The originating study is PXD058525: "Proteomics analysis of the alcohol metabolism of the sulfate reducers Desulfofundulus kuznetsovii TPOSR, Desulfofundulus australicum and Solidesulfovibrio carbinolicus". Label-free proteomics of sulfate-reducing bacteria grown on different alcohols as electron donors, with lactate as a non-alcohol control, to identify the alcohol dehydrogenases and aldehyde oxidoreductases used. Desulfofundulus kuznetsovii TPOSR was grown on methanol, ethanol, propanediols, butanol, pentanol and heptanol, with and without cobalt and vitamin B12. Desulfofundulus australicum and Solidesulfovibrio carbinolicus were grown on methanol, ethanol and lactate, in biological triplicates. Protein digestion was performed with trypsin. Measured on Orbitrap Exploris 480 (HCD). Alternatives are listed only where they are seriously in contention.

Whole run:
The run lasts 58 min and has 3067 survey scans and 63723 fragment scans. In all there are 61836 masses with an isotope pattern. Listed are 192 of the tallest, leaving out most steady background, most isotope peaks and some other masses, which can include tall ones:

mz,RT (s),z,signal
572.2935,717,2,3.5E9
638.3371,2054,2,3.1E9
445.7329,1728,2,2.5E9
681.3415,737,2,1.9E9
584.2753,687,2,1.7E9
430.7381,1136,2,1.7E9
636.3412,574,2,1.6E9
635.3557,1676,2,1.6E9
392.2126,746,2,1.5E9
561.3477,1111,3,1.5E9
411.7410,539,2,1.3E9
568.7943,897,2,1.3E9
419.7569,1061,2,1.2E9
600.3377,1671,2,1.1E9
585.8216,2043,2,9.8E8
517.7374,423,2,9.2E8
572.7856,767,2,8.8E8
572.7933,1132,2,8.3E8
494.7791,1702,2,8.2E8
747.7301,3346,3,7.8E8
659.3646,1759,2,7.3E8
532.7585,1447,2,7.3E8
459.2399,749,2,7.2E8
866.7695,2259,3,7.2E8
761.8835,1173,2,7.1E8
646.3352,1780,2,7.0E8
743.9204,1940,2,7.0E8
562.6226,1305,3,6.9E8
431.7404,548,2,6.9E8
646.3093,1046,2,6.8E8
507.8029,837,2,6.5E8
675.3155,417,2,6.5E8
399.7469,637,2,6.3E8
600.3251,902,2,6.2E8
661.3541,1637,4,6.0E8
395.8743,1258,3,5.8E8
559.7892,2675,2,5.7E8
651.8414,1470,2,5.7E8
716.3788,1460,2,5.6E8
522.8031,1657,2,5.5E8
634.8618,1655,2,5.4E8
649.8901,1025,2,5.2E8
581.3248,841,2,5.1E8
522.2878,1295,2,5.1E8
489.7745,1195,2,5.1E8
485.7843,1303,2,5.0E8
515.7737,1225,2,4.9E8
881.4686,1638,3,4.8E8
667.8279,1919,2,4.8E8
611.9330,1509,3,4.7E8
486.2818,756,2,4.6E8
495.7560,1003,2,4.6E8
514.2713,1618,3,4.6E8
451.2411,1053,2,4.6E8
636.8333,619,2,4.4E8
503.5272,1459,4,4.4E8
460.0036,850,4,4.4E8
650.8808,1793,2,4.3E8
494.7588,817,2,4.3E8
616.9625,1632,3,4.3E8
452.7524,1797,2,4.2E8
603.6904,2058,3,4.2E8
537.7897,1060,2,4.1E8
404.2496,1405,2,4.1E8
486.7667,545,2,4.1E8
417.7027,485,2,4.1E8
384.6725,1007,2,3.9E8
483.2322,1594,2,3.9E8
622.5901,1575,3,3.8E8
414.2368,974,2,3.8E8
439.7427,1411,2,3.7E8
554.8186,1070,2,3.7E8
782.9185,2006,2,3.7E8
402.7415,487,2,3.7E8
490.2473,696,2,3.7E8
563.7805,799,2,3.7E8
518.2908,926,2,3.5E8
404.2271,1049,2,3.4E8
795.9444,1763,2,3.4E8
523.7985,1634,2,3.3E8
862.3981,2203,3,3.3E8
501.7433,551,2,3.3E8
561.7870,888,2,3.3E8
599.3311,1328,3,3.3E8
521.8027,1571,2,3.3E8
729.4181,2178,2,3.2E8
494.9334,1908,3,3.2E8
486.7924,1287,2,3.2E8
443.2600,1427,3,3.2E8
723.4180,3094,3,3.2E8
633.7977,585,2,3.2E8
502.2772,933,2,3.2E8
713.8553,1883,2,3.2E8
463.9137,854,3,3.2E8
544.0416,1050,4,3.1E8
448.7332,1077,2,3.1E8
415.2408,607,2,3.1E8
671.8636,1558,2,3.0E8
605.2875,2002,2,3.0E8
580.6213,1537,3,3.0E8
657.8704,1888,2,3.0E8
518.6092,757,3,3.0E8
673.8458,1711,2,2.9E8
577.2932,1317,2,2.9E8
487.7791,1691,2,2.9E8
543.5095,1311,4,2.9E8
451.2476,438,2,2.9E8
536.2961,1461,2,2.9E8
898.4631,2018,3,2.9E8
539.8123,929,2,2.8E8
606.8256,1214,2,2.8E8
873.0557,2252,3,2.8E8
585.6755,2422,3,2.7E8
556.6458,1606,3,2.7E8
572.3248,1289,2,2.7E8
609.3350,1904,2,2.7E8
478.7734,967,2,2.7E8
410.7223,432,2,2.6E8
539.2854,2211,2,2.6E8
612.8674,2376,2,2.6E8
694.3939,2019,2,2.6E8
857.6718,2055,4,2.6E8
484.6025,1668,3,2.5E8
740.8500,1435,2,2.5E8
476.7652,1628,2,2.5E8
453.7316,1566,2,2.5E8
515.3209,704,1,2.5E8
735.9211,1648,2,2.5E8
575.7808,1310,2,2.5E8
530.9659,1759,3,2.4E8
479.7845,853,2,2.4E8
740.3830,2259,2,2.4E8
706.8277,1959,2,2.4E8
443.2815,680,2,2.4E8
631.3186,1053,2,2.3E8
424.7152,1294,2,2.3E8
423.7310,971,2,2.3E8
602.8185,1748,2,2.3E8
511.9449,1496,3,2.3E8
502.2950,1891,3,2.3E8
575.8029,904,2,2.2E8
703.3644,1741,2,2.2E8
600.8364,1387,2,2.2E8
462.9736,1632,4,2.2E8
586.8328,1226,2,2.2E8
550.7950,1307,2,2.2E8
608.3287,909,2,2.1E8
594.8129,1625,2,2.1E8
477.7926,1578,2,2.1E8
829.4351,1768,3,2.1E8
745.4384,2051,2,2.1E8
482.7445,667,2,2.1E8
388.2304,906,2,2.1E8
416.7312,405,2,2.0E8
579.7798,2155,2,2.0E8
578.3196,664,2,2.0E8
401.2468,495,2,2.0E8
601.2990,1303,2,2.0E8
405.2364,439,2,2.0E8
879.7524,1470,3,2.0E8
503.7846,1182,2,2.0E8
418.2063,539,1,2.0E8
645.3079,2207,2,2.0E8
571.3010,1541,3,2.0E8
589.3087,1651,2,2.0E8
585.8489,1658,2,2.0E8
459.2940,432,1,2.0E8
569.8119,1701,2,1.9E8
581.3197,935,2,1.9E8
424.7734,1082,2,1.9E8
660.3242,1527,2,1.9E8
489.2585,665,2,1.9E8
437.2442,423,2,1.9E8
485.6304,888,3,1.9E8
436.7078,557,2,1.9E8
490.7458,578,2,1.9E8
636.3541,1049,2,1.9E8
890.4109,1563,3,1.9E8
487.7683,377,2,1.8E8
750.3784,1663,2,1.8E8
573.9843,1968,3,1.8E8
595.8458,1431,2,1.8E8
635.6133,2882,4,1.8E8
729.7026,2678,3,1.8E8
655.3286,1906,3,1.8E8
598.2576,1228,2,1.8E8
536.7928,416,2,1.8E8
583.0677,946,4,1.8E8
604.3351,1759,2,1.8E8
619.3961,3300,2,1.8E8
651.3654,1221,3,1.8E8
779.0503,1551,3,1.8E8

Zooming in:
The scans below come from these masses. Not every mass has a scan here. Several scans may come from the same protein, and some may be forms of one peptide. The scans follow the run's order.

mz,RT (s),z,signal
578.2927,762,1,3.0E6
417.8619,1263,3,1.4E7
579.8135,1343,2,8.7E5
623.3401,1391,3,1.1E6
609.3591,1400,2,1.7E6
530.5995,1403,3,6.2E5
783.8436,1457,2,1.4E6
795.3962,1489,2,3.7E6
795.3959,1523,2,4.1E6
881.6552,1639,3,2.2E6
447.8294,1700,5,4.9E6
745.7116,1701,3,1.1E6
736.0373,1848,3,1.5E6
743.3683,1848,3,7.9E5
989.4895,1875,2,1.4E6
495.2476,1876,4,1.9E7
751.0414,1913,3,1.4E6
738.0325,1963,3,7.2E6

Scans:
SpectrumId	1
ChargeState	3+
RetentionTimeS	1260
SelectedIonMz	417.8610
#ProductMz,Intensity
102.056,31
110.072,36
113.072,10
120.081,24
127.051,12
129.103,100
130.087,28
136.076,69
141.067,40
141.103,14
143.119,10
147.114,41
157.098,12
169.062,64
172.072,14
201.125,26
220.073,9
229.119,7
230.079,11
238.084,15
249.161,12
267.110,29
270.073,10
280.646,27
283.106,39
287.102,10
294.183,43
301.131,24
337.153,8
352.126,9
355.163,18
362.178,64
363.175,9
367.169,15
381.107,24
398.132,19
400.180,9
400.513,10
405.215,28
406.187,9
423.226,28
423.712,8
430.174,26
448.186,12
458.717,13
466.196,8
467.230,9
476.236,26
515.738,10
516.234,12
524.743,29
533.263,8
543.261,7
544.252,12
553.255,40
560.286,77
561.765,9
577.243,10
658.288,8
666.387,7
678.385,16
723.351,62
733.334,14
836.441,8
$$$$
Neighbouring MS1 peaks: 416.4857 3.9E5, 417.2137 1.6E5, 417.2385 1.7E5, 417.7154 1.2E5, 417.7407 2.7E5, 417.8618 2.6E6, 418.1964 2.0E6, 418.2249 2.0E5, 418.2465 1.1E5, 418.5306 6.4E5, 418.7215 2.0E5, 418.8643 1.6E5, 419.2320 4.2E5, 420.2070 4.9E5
Match: EGNDLYHEFK
Certainty: 0.99
From: ATP synthase subunit beta (atpD, A0A4P6I4U9, Solidesulfovibrio carbinolicus)
Interpreted peaks: 147.114 = y1, 294.183 = y2, 423.226 = y3, 560.286 = y4, 280.646 = y4^2+, 723.351 = y5, 362.178 = y5^2+, 836.441 = y6, 476.236 = y7^2+, 561.765 = y9^2+, 129.103 = y1-H2O, 130.087 = y1-NH3, 405.215 = y3-H2O, 543.261 = y4-NH3, 467.230 = y7-H2O^2+, 524.743 = y8-NH3^2+, 553.255 = y9-NH3^2+, 169.062 = b2-H2O, 283.106 = b3-H2O, 398.132 = b4-H2O, 102.056 = a1, 172.072 = internal GN, 201.125 = internal DL-CO, 229.119 = internal DL, 230.079 = internal ND, 267.110 = internal HE, 287.102 = internal GND, 301.131 = internal YH, 430.174 = internal YHE, 577.243 = internal YHEF, 110.072 = imm H, 120.081 = imm F, 136.076 = imm Y

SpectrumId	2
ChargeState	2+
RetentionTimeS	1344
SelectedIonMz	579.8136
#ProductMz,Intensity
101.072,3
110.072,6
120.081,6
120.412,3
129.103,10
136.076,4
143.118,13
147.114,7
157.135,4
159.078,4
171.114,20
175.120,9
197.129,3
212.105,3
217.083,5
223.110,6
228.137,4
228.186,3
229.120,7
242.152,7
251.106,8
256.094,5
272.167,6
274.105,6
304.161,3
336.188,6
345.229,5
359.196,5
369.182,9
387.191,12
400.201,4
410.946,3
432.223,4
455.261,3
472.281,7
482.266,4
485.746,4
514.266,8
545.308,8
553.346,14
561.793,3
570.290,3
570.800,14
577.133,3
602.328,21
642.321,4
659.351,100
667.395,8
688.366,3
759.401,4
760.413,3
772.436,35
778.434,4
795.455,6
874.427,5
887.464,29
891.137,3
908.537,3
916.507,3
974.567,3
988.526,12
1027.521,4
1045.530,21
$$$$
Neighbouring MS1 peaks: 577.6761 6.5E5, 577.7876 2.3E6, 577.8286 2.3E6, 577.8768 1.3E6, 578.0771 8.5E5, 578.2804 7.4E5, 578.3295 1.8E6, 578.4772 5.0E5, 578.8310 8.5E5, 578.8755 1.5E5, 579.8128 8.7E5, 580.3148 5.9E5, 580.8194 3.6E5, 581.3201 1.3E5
Match: LGTDLGGLQER
Certainty: 0.99
From: ATP synthase subunit beta (atpD, A0A4P6I4U9, Solidesulfovibrio carbinolicus)
Interpreted peaks: 175.120 = y1, 304.161 = y2, 432.223 = y3, 545.308 = y4, 602.328 = y5, 659.351 = y6, 772.436 = y7, 887.464 = y8, 1045.530 = y10, 171.114 = b2, 387.191 = b4, 642.321 = y6-NH3, 1027.521 = y10-H2O, 514.266 = y10-H2O^2+, 369.182 = b4-H2O, 482.266 = b5-H2O, 143.118 = a2, 359.196 = a4, 159.078 = internal GT, 217.083 = internal TD, 228.137 = internal LGG, 229.120 = internal DL, 242.152 = internal LQ, 256.094 = internal GTD-H2O, 274.105 = internal GTD, 101.072 = imm Q

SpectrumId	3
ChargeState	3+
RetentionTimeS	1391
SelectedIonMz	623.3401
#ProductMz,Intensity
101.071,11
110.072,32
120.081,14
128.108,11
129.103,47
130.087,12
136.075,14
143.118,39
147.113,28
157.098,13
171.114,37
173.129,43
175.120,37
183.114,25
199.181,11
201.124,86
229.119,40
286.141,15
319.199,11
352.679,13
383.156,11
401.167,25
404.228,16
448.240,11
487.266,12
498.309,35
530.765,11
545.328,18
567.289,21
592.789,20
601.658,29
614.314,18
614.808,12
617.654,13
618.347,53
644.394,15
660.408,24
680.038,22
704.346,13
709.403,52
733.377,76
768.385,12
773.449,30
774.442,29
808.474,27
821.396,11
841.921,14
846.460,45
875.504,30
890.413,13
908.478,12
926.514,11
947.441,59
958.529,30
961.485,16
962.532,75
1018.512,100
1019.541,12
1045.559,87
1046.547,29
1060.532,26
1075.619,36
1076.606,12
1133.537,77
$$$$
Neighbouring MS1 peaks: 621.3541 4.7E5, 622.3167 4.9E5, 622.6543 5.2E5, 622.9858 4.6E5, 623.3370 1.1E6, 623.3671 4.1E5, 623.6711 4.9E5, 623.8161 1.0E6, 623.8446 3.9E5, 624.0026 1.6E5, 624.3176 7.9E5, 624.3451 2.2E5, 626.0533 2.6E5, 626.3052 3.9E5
Match: RILDPNVLGGEHYGTAR
Certainty: 0.90
From: ATP synthase subunit beta (atpD, A0A4P6I4U9, Solidesulfovibrio carbinolicus)
Interpreted peaks: 175.120 = y1, 404.228 = y4, 567.289 = y5, 704.346 = y6, 352.679 = y6^2+, 890.413 = y8, 947.441 = y9, 1060.532 = y10, 530.765 = y10^2+, 498.309 = b4, 709.403 = b6, 808.474 = b7, 617.654 = p-NH3^3+, 110.072 = imm H, 136.075 = imm Y

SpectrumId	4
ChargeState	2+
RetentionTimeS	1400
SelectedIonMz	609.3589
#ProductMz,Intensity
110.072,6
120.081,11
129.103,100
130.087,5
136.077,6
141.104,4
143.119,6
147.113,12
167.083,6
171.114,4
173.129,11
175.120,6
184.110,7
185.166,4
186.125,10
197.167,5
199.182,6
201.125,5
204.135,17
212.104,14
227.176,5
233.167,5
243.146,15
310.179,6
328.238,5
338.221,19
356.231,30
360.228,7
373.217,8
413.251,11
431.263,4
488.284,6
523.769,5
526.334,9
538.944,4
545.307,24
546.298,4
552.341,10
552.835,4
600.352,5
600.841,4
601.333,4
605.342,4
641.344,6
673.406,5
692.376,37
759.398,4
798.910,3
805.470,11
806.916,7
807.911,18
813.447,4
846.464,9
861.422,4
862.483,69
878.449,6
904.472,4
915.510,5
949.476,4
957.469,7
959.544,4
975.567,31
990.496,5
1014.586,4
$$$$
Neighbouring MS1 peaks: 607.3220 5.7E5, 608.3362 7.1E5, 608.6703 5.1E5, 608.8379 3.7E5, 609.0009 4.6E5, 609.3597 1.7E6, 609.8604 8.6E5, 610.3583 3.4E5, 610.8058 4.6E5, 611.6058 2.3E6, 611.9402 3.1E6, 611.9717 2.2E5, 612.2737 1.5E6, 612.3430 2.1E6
Match: GGKLGLFGGAGVGK
Certainty: 0.99
From: ATP synthase subunit beta (atpD, A0A4P6I4U9, Solidesulfovibrio carbinolicus)
Interpreted peaks: 147.113 = y1, 204.135 = y2, 360.228 = y4, 431.263 = y5, 488.284 = y6, 545.307 = y7, 692.376 = y8, 862.483 = y10, 975.567 = y11, 243.146 = b3, 356.231 = b4, 413.251 = b5, 526.334 = b6, 673.406 = b7, 915.510 = b11, 1014.586 = b12, 129.103 = y1-H2O, 130.087 = y1-NH3, 186.125 = y2-H2O, 338.221 = b4-H2O, 328.238 = a4, 600.352 = p-H2O^2+, 600.841 = p-NH3^2+, 143.119 = internal LG-CO, 171.114 = internal LG, 120.081 = imm F

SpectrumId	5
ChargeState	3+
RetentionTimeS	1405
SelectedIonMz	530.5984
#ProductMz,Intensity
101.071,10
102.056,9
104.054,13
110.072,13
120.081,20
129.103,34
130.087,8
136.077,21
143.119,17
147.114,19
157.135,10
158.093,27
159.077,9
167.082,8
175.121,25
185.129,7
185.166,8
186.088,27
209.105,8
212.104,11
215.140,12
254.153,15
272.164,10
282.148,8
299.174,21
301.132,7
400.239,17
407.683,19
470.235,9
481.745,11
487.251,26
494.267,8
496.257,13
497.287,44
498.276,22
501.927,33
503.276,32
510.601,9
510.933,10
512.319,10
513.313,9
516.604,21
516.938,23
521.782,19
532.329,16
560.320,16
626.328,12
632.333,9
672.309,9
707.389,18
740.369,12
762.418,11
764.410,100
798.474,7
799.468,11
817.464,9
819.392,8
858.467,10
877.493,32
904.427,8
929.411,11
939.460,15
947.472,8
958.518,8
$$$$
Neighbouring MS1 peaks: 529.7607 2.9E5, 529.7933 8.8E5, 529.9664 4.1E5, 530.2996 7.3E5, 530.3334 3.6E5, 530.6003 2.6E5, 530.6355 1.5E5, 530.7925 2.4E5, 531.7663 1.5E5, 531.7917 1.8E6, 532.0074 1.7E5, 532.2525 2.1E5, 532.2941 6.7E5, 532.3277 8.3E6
Match: ASLVYGQMNEPPGAR
Certainty: 0.90
From: ATP synthase subunit beta (atpD, A0A4P6I4U9, Solidesulfovibrio carbinolicus)
Interpreted peaks: 175.121 = y1, 400.239 = y4, 497.287 = y5, 626.328 = y6, 740.369 = y7, 159.077 = b2, 272.164 = b3, 158.093 = y1-NH3, 254.153 = b3-H2O, 101.071 = imm Q, 102.056 = imm E, 104.054 = imm M, 136.077 = imm Y

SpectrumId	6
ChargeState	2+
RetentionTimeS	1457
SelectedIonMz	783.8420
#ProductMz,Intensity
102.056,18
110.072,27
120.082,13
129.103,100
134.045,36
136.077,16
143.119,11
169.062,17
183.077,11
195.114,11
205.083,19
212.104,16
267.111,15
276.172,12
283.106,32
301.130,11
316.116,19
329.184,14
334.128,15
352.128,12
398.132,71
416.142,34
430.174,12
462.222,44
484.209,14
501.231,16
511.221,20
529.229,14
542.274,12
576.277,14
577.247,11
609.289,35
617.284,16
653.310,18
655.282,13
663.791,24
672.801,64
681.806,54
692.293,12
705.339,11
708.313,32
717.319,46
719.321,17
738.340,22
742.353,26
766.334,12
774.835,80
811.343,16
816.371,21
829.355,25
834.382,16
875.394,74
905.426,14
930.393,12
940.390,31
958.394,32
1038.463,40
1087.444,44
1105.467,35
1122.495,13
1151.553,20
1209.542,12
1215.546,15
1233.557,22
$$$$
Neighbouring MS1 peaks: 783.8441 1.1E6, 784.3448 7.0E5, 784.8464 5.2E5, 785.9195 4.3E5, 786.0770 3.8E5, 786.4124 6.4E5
Compared with scan 1, this peptide measures about 315.11 Da heavier. Shifted by that mass: scan 1's y1 to 462.222 (y4 here), y2 to 609.289 (y5 here), y3 to 738.340 (y6 here), y4 to 875.394 (y7 here), y5 to 1038.463 (y8 here).
Match: EGNDLYHEFKEAD
Certainty: 0.99
From: ATP synthase subunit beta (atpD, A0A4P6I4U9, Solidesulfovibrio carbinolicus)
Interpreted peaks: 134.045 = y1, 205.083 = y2, 334.128 = y3, 462.222 = y4, 609.289 = y5, 738.340 = y6, 875.394 = y7, 1038.463 = y8, 1151.553 = y9, 576.277 = y9^2+, 719.321 = y12^2+, 416.142 = b4, 529.229 = b5, 692.293 = b6, 829.355 = b7, 958.394 = b8, 1105.467 = b9, 1233.557 = b10, 617.284 = b10^2+, 681.806 = b11^2+, 717.319 = b12^2+, 316.116 = y3-H2O, 169.062 = b2-H2O, 283.106 = b3-H2O, 398.132 = b4-H2O, 511.221 = b5-H2O, 811.343 = b7-H2O, 940.390 = b8-H2O, 1087.444 = b9-H2O, 1215.546 = b10-H2O, 672.801 = b11-H2O^2+, 708.313 = b12-H2O^2+, 102.056 = a1, 501.231 = a5, 774.835 = p-H2O^2+, 267.111 = internal HE, 276.172 = internal FK, 301.130 = internal YH, 329.184 = internal KEA, 430.174 = internal YHE, 542.274 = internal HEFK, 577.247 = internal YHEF, 110.072 = imm H, 120.082 = imm F, 136.077 = imm Y

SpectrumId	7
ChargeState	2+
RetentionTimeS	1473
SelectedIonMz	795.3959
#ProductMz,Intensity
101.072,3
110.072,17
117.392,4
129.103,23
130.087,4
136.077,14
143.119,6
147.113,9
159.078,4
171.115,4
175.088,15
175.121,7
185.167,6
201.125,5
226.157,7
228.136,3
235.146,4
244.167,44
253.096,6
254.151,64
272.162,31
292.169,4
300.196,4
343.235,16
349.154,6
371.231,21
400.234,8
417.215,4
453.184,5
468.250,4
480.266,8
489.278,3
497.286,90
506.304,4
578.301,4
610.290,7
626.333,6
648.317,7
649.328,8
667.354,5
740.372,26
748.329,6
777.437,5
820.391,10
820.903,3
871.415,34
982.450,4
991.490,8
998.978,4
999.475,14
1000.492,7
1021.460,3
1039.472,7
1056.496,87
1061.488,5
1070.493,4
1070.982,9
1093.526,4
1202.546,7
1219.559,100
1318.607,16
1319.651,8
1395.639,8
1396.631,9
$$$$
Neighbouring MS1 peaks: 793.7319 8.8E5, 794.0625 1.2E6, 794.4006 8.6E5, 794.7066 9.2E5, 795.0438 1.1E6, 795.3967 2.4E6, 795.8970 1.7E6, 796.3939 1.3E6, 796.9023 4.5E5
Same neutral mass as scan 5, at another charge. Recurring here: that scan's b2, b3, y1, y4, y5, y6 and y7.
Match: ASLVYGQMNEPPGAR
Certainty: 0.99
From: ATP synthase subunit beta (atpD, A0A4P6I4U9, Solidesulfovibrio carbinolicus)
Interpreted peaks: 175.121 = y1, 400.234 = y4, 497.286 = y5, 626.333 = y6, 740.372 = y7, 871.415 = y8, 999.475 = y9, 1056.496 = y10, 1219.559 = y11, 610.290 = y11^2+, 159.078 = b2, 272.162 = b3, 371.231 = b4, 480.266 = y5-NH3, 982.450 = y9-NH3, 1039.472 = y10-NH3, 1202.546 = y11-NH3, 254.151 = b3-H2O, 244.167 = a3, 343.235 = a4, 201.125 = internal SL, 300.196 = internal SLV, 349.154 = internal YGQ, 101.072 = imm Q, 136.077 = imm Y

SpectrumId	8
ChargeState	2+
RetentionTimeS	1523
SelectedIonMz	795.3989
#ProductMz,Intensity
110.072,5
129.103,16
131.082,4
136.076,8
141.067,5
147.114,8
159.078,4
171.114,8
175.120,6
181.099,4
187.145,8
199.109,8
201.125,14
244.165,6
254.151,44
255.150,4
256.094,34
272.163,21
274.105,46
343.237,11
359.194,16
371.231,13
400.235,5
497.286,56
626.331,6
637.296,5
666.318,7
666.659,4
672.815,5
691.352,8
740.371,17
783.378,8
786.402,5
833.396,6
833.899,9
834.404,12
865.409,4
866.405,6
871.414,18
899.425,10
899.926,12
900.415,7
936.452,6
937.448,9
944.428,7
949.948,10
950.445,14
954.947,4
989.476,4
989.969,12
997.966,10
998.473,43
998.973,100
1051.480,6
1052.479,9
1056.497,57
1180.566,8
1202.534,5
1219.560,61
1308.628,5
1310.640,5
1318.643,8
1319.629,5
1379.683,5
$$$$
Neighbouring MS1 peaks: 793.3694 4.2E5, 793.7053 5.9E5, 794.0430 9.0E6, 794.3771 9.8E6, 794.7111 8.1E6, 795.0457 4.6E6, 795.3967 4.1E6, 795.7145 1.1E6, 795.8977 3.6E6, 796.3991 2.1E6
Same precursor as scan 7. Recurring here: that scan's y1, y4, y5, y6, y7, y8, y10 and y11.
Match: ASLVYGQMNEPPGAR
Certainty: 0.99
From: ATP synthase subunit beta (atpD, A0A4P6I4U9, Solidesulfovibrio carbinolicus)
Interpreted peaks: 175.120 = y1, 400.235 = y4, 497.286 = y5, 626.331 = y6, 740.371 = y7, 871.414 = y8, 1056.497 = y10, 1219.560 = y11, 1318.643 = y12, 159.078 = b2, 272.163 = b3, 371.231 = b4, 1202.534 = y11-NH3, 141.067 = b2-H2O, 254.151 = b3-H2O, 833.396 = b8-NH3, 131.082 = a2, 244.165 = a3, 343.237 = a4, 136.076 = imm Y

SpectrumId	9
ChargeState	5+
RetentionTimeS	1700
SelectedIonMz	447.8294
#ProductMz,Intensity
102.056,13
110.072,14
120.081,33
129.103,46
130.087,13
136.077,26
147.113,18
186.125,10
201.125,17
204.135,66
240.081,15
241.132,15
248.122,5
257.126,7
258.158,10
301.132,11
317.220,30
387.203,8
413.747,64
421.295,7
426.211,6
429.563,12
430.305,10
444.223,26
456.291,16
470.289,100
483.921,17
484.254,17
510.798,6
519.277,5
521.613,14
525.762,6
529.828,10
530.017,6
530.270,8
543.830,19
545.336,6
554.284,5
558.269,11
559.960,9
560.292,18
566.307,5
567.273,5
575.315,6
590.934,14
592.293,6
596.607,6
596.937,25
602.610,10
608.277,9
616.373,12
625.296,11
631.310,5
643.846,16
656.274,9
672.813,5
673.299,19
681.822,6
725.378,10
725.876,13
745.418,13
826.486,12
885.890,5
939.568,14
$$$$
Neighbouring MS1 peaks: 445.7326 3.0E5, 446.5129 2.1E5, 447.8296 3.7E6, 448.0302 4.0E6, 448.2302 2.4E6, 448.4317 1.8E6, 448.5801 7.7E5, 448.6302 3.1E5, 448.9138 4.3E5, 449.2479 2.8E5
Match: TREGNDLYHEFKEADILGK
Certainty: 0.99
From: ATP synthase subunit beta (atpD, A0A4P6I4U9, Solidesulfovibrio carbinolicus)
Interpreted peaks: 147.113 = y1, 204.135 = y2, 317.220 = y3, 430.305 = y4, 545.336 = y5, 616.373 = y6, 745.418 = y7, 510.798 = y9^2+, 575.315 = y10^2+, 643.846 = y11^2+, 429.563 = y11^3+, 725.378 = y12^2+, 483.921 = y12^3+, 521.613 = y13^3+, 559.960 = y14^3+, 258.158 = b2, 387.203 = b3, 444.223 = b4, 558.269 = b5, 673.299 = b6, 608.277 = b10^2+, 681.822 = b11^2+, 602.610 = b15^3+, 129.103 = y1-H2O, 130.087 = y1-NH3, 186.125 = y2-H2O, 566.307 = y10-H2O^2+, 241.132 = b2-NH3, 426.211 = b4-H2O, 656.274 = b6-NH3, 672.813 = b11-H2O^2+, 530.270 = a5, 301.132 = internal YH, 102.056 = imm E, 110.072 = imm H, 120.081 = imm F, 136.077 = imm Y, 484.254 = y12^3+ isotope, 560.292 = y14^3+ isotope, 725.876 = y12^2+ isotope

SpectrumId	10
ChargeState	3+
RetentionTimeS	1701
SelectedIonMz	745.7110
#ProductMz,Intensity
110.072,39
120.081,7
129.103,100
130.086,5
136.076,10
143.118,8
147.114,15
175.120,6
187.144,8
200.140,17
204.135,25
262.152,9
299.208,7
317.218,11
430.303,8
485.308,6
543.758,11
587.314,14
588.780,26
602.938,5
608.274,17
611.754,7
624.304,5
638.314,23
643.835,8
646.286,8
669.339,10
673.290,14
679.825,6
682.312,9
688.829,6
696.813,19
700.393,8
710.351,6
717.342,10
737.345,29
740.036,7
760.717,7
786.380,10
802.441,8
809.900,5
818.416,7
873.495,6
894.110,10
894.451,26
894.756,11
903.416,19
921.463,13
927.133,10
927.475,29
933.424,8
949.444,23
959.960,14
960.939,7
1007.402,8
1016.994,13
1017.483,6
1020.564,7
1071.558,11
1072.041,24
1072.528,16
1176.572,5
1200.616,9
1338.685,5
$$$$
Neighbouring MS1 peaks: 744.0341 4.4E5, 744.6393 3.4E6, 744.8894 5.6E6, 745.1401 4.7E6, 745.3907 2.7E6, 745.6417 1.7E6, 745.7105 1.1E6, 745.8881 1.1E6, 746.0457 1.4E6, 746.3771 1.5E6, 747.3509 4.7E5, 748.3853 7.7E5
The same neutral mass as scan 9, in a different charge state and at about the same time. The peaks in common include scan 9's b6, b10^2+, y1, y2, y3, y4 and y11^2+.
Match: TREGNDLYHEFKEADILGK
Certainty: 0.99
From: ATP synthase subunit beta (atpD, A0A4P6I4U9, Solidesulfovibrio carbinolicus)
Interpreted peaks: 147.114 = y1, 204.135 = y2, 317.218 = y3, 430.303 = y4, 873.495 = y8, 1020.564 = y9, 643.835 = y11^2+, 673.290 = b6, 786.380 = b7, 949.444 = b8, 543.758 = b9^2+, 608.274 = b10^2+, 903.416 = b15^2+, 959.960 = b16^2+, 129.103 = y1-H2O, 130.086 = y1-NH3, 299.208 = y3-H2O, 737.345 = b12-NH3^2+, 740.036 = p-NH3^3+, 110.072 = imm H, 120.081 = imm F, 136.076 = imm Y

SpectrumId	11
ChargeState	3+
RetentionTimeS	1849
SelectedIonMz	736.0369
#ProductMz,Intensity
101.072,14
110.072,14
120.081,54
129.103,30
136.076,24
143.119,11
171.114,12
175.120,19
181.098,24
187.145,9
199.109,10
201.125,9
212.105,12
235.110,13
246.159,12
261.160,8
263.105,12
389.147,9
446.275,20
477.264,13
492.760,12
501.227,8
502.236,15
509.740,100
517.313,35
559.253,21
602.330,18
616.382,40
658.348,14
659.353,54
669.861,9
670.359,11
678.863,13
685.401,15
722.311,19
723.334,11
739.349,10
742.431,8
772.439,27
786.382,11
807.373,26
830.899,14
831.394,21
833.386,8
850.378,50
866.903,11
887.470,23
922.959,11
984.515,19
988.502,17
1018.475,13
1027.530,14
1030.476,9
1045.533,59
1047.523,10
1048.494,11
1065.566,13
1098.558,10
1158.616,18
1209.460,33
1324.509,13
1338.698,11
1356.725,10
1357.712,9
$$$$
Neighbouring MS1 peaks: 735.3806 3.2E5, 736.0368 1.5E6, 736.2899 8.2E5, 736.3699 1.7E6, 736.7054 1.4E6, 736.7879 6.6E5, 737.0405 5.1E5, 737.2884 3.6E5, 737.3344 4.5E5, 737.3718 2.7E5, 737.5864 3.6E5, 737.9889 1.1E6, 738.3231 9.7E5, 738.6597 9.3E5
Against scan 2, this peptide measures about 1047.48 Da heavier. Shared peaks include scan 2's y1, y5, y6, y7, y8 and y10.
Match: M(ox)PSAVGYQPTLGTDLGGLQER
Certainty: 0.99
From: ATP synthase subunit beta (atpD, A0A4P6I4U9, Solidesulfovibrio carbinolicus)
Interpreted peaks: 175.120 = y1, 602.330 = y5, 659.353 = y6, 772.439 = y7, 887.470 = y8, 988.502 = y9, 1045.533 = y10, 1158.616 = y11, 1356.725 = y13, 678.863 = y13^2+, 502.236 = b5, 559.253 = b6, 722.311 = b7, 850.378 = b8, 1048.494 = b10, 1027.530 = y10-H2O, 1338.698 = y13-H2O, 669.861 = y13-H2O^2+, 670.359 = y13-NH3^2+, 181.098 = b2-CH4SO, 786.382 = b8-CH4SO, 1030.476 = b10-H2O, 101.072 = imm Q, 136.076 = imm Y

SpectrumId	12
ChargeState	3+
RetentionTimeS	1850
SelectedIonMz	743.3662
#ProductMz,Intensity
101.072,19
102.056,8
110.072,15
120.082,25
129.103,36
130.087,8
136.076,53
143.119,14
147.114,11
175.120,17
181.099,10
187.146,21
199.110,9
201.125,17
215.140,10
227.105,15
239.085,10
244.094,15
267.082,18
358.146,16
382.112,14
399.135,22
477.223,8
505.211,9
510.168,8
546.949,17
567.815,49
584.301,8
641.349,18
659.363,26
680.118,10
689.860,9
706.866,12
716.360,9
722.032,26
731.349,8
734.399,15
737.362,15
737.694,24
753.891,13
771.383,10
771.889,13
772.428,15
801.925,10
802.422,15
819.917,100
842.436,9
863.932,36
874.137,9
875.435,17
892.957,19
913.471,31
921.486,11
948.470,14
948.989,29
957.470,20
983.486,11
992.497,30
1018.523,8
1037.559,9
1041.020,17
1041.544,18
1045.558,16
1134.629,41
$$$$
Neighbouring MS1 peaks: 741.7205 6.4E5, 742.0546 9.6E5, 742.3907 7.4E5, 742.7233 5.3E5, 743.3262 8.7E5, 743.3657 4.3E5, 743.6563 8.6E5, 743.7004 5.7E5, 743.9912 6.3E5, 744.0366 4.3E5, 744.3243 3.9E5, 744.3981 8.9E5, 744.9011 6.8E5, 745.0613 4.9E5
Match: M(ox)PSAVGYQPTLGTDLGGLQER and a sodium ion in place of a proton (+21.982 Da), position not fixed by the fragments
Certainty: 0.30
Could also be: MP(ox)SAVGYQPTLGTDLGGLQER, carrying a sodium ion in place of a proton (+21.982 Da) at an undetermined site (0.10)
From: ATP synthase subunit beta (atpD, A0A4P6I4U9, Solidesulfovibrio carbinolicus), if the peptide is right
Interpreted peaks, taking the likeliest candidate: 175.120 = y1, 659.363 = y6, 772.428 = y7, 689.860 = y13^2+, 753.891 = y14^2+, 863.932 = y16^2+, 913.471 = y17^2+, 948.989 = y18^2+, 992.497 = y19^2+, 1041.020 = y20^2+, 641.349 = y6-H2O, 983.486 = y19-H2O^2+, 181.099 = b2-CH4SO, 722.032 = p-CH4SO^3+, 737.362 = p-H2O^3+, 737.694 = p-NH3^3+, 101.072 = imm Q, 102.056 = imm E, 136.076 = imm Y

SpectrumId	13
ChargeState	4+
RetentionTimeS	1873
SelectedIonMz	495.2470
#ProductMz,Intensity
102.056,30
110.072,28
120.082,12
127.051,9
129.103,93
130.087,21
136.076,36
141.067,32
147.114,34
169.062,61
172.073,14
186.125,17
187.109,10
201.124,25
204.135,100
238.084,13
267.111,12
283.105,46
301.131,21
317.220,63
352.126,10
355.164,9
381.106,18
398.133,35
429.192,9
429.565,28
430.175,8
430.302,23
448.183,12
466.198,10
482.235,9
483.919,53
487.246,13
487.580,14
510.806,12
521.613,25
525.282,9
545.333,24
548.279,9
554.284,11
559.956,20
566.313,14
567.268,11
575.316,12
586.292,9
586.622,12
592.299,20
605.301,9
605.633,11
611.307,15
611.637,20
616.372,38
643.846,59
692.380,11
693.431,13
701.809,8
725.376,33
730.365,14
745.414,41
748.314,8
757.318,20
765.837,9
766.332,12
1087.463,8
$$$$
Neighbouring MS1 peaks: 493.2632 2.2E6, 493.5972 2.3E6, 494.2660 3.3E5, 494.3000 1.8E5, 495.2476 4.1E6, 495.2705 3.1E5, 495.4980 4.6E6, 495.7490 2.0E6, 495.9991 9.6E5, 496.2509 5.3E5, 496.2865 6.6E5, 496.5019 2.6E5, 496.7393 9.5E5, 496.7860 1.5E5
Relative to scan 9, this peptide measures about 257.15 Da lighter. Shared peaks include scan 9's y7, y10^2+, y11^2+, y11^3+, y12^2+, y12^3+, y13^3+ and y14^3+.
Match: EGNDLYHEFKEADILGK
Certainty: 0.99
From: ATP synthase subunit beta (atpD, A0A4P6I4U9, Solidesulfovibrio carbinolicus)
Interpreted peaks: 147.114 = y1, 204.135 = y2, 317.220 = y3, 430.302 = y4, 545.333 = y5, 616.372 = y6, 745.414 = y7, 575.316 = y10^2+, 643.846 = y11^2+, 429.565 = y11^3+, 725.376 = y12^2+, 483.919 = y12^3+, 521.613 = y13^3+, 559.956 = y14^3+, 129.103 = y1-H2O, 130.087 = y1-NH3, 186.125 = y2-H2O, 187.109 = y2-NH3, 566.313 = y10-H2O^2+, 169.062 = b2-H2O, 283.105 = b3-H2O, 398.133 = b4-H2O, 1087.463 = b9-H2O, 765.837 = b13-H2O^2+, 766.332 = b13-NH3^2+, 102.056 = a1, 172.073 = internal GN, 267.111 = internal HE, 301.131 = internal YH, 430.175 = internal YHE, 110.072 = imm H, 120.082 = imm F, 136.076 = imm Y

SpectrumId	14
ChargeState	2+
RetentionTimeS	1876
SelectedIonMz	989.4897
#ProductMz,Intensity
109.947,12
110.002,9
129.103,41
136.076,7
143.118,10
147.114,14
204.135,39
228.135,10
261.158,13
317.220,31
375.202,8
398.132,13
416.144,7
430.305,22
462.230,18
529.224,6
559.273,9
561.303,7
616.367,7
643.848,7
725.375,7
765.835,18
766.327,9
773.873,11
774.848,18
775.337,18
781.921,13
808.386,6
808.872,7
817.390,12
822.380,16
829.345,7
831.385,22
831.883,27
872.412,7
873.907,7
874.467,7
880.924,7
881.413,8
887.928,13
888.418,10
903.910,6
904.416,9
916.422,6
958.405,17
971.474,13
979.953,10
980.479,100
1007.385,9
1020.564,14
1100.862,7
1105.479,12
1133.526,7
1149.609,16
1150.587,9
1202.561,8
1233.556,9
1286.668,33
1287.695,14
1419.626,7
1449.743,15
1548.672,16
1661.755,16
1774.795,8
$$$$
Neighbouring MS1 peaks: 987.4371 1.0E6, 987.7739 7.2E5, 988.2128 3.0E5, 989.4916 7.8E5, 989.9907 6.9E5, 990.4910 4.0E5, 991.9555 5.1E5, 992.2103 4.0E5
Same neutral mass as scan 13, in a different charge state and at about the same time. Recurring here: scan 13's y1, y2, y3, y4, y6, y11^2+ and y12^2+.
Match: EGNDLYHEFKEADILGK
Certainty: 0.99
From: ATP synthase subunit beta (atpD, A0A4P6I4U9, Solidesulfovibrio carbinolicus)
Interpreted peaks: 147.114 = y1, 204.135 = y2, 317.220 = y3, 430.305 = y4, 616.367 = y6, 1020.564 = y9, 1149.609 = y10, 1286.668 = y11, 643.848 = y11^2+, 1449.743 = y12, 725.375 = y12^2+, 781.921 = y13^2+, 416.144 = b4, 529.224 = b5, 829.345 = b7, 958.405 = b8, 1105.479 = b9, 1233.556 = b10, 1548.672 = b13, 774.848 = b13^2+, 1661.755 = b14, 831.385 = b14^2+, 1774.795 = b15, 887.928 = b15^2+, 916.422 = b16^2+, 129.103 = y1-H2O, 398.132 = b4-H2O, 765.835 = b13-H2O^2+, 766.327 = b13-NH3^2+, 822.380 = b14-H2O^2+, 980.479 = p-H2O^2+, 136.076 = imm Y, 831.883 = b14^2+ isotope

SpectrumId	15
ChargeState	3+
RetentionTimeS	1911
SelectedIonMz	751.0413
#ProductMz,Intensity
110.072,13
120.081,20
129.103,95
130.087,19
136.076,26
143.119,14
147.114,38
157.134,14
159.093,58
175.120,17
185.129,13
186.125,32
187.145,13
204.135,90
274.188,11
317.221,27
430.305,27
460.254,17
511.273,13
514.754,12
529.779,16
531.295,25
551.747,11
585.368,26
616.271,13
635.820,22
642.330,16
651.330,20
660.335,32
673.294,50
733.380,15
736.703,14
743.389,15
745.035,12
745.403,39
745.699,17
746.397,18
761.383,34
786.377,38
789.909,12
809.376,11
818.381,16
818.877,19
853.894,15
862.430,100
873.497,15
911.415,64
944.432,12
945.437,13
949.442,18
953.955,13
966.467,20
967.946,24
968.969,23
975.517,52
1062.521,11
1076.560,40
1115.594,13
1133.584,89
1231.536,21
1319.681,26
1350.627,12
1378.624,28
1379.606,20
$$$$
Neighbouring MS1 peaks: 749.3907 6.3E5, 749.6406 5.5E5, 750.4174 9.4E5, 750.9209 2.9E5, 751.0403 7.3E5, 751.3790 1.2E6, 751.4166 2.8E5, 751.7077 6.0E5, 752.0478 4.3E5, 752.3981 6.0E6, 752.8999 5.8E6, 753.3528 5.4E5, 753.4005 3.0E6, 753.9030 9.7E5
Against scan 10, this peptide measures about 15.99 Da heavier. Shared peaks include that scan's b6, b7, b8, y1, y2, y3, y4 and y8. Shifted by that mass, divided by the ion's charge: that scan's b9^2+ to 551.747, b10^2+ to 616.271, b15^2+ to 911.415, b16^2+ to 967.946.
Match: TREGNDLYH(ox)EFKEADILGK
Certainty: 0.90
From: ATP synthase subunit beta (atpD, A0A4P6I4U9, Solidesulfovibrio carbinolicus)
Interpreted peaks: 147.114 = y1, 204.135 = y2, 317.221 = y3, 430.305 = y4, 745.403 = y7, 873.497 = y8, 733.380 = y12^2+, 789.909 = y13^2+, 673.294 = b6, 786.377 = b7, 949.442 = b8, 551.747 = b9^2+, 1231.536 = b10, 616.271 = b10^2+, 1378.624 = b11, 818.381 = b13^2+, 853.894 = b14^2+, 911.415 = b15^2+, 967.946 = b16^2+, 129.103 = y1-H2O, 130.087 = y1-NH3, 186.125 = y2-H2O, 809.376 = b13-H2O^2+, 745.035 = p-H2O^3+, 110.072 = imm H, 120.081 = imm F, 136.076 = imm Y, 818.877 = b13^2+ isotope

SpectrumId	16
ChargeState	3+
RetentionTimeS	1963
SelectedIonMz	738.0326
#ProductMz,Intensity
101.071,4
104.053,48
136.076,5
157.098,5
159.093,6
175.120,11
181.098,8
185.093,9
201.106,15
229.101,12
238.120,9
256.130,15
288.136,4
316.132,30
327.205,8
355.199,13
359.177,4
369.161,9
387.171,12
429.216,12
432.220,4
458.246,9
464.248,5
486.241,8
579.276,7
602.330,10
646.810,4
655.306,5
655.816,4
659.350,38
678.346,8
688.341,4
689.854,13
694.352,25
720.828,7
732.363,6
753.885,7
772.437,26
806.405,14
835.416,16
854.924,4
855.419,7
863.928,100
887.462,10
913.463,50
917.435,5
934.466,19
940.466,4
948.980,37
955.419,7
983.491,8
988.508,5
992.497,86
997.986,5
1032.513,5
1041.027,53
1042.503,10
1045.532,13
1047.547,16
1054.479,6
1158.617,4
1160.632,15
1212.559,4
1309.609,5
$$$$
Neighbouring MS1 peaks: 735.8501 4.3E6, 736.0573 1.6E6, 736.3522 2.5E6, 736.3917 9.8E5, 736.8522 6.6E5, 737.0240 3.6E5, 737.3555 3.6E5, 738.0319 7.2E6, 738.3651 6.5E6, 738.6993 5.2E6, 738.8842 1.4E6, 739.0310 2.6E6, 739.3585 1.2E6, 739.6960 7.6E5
Match: unknown

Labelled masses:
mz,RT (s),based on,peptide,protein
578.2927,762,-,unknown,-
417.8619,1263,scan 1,EGNDLYHEFK,atpD
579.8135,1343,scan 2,LGTDLGGLQER,atpD
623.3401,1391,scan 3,RILDPNVLGGEHYGTAR,atpD
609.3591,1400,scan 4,GGKLGLFGGAGVGK,atpD
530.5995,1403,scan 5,ASLVYGQMNEPPGAR,atpD
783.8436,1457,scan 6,EGNDLYHEFKEAD,atpD
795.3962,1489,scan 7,ASLVYGQMNEPPGAR,atpD
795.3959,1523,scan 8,ASLVYGQMNEPPGAR,atpD
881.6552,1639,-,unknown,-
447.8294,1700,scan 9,TREGNDLYHEFKEADILGK,atpD
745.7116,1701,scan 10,TREGNDLYHEFKEADILGK,atpD
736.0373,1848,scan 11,M(ox)PSAVGYQPTLGTDLGGLQER,atpD
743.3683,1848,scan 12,M(ox)PSAVGYQPTLGTDLGGLQER with a sodium ion in place of a proton (+21.982 Da) (unlocalised) (only a guess),"atpD, if the peptide is right"
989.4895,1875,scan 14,EGNDLYHEFKEADILGK,atpD
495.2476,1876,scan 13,EGNDLYHEFKEADILGK,atpD
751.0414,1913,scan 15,TREGNDLYH(ox)EFKEADILGK,atpD
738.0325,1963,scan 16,unknown,-

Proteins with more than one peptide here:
- Scans 1, 2, 3, 4, 5, 6, 7, 8, 9, 10, 11, 13, 14 and 15: 9 peptides of ATP synthase subunit beta (atpD, A0A4P6I4U9, Solidesulfovibrio carbinolicus). These scans cover residues 152-165, 193-226, 272-292 and 353-369 of its 470 residues. Scan 12 may belong here too.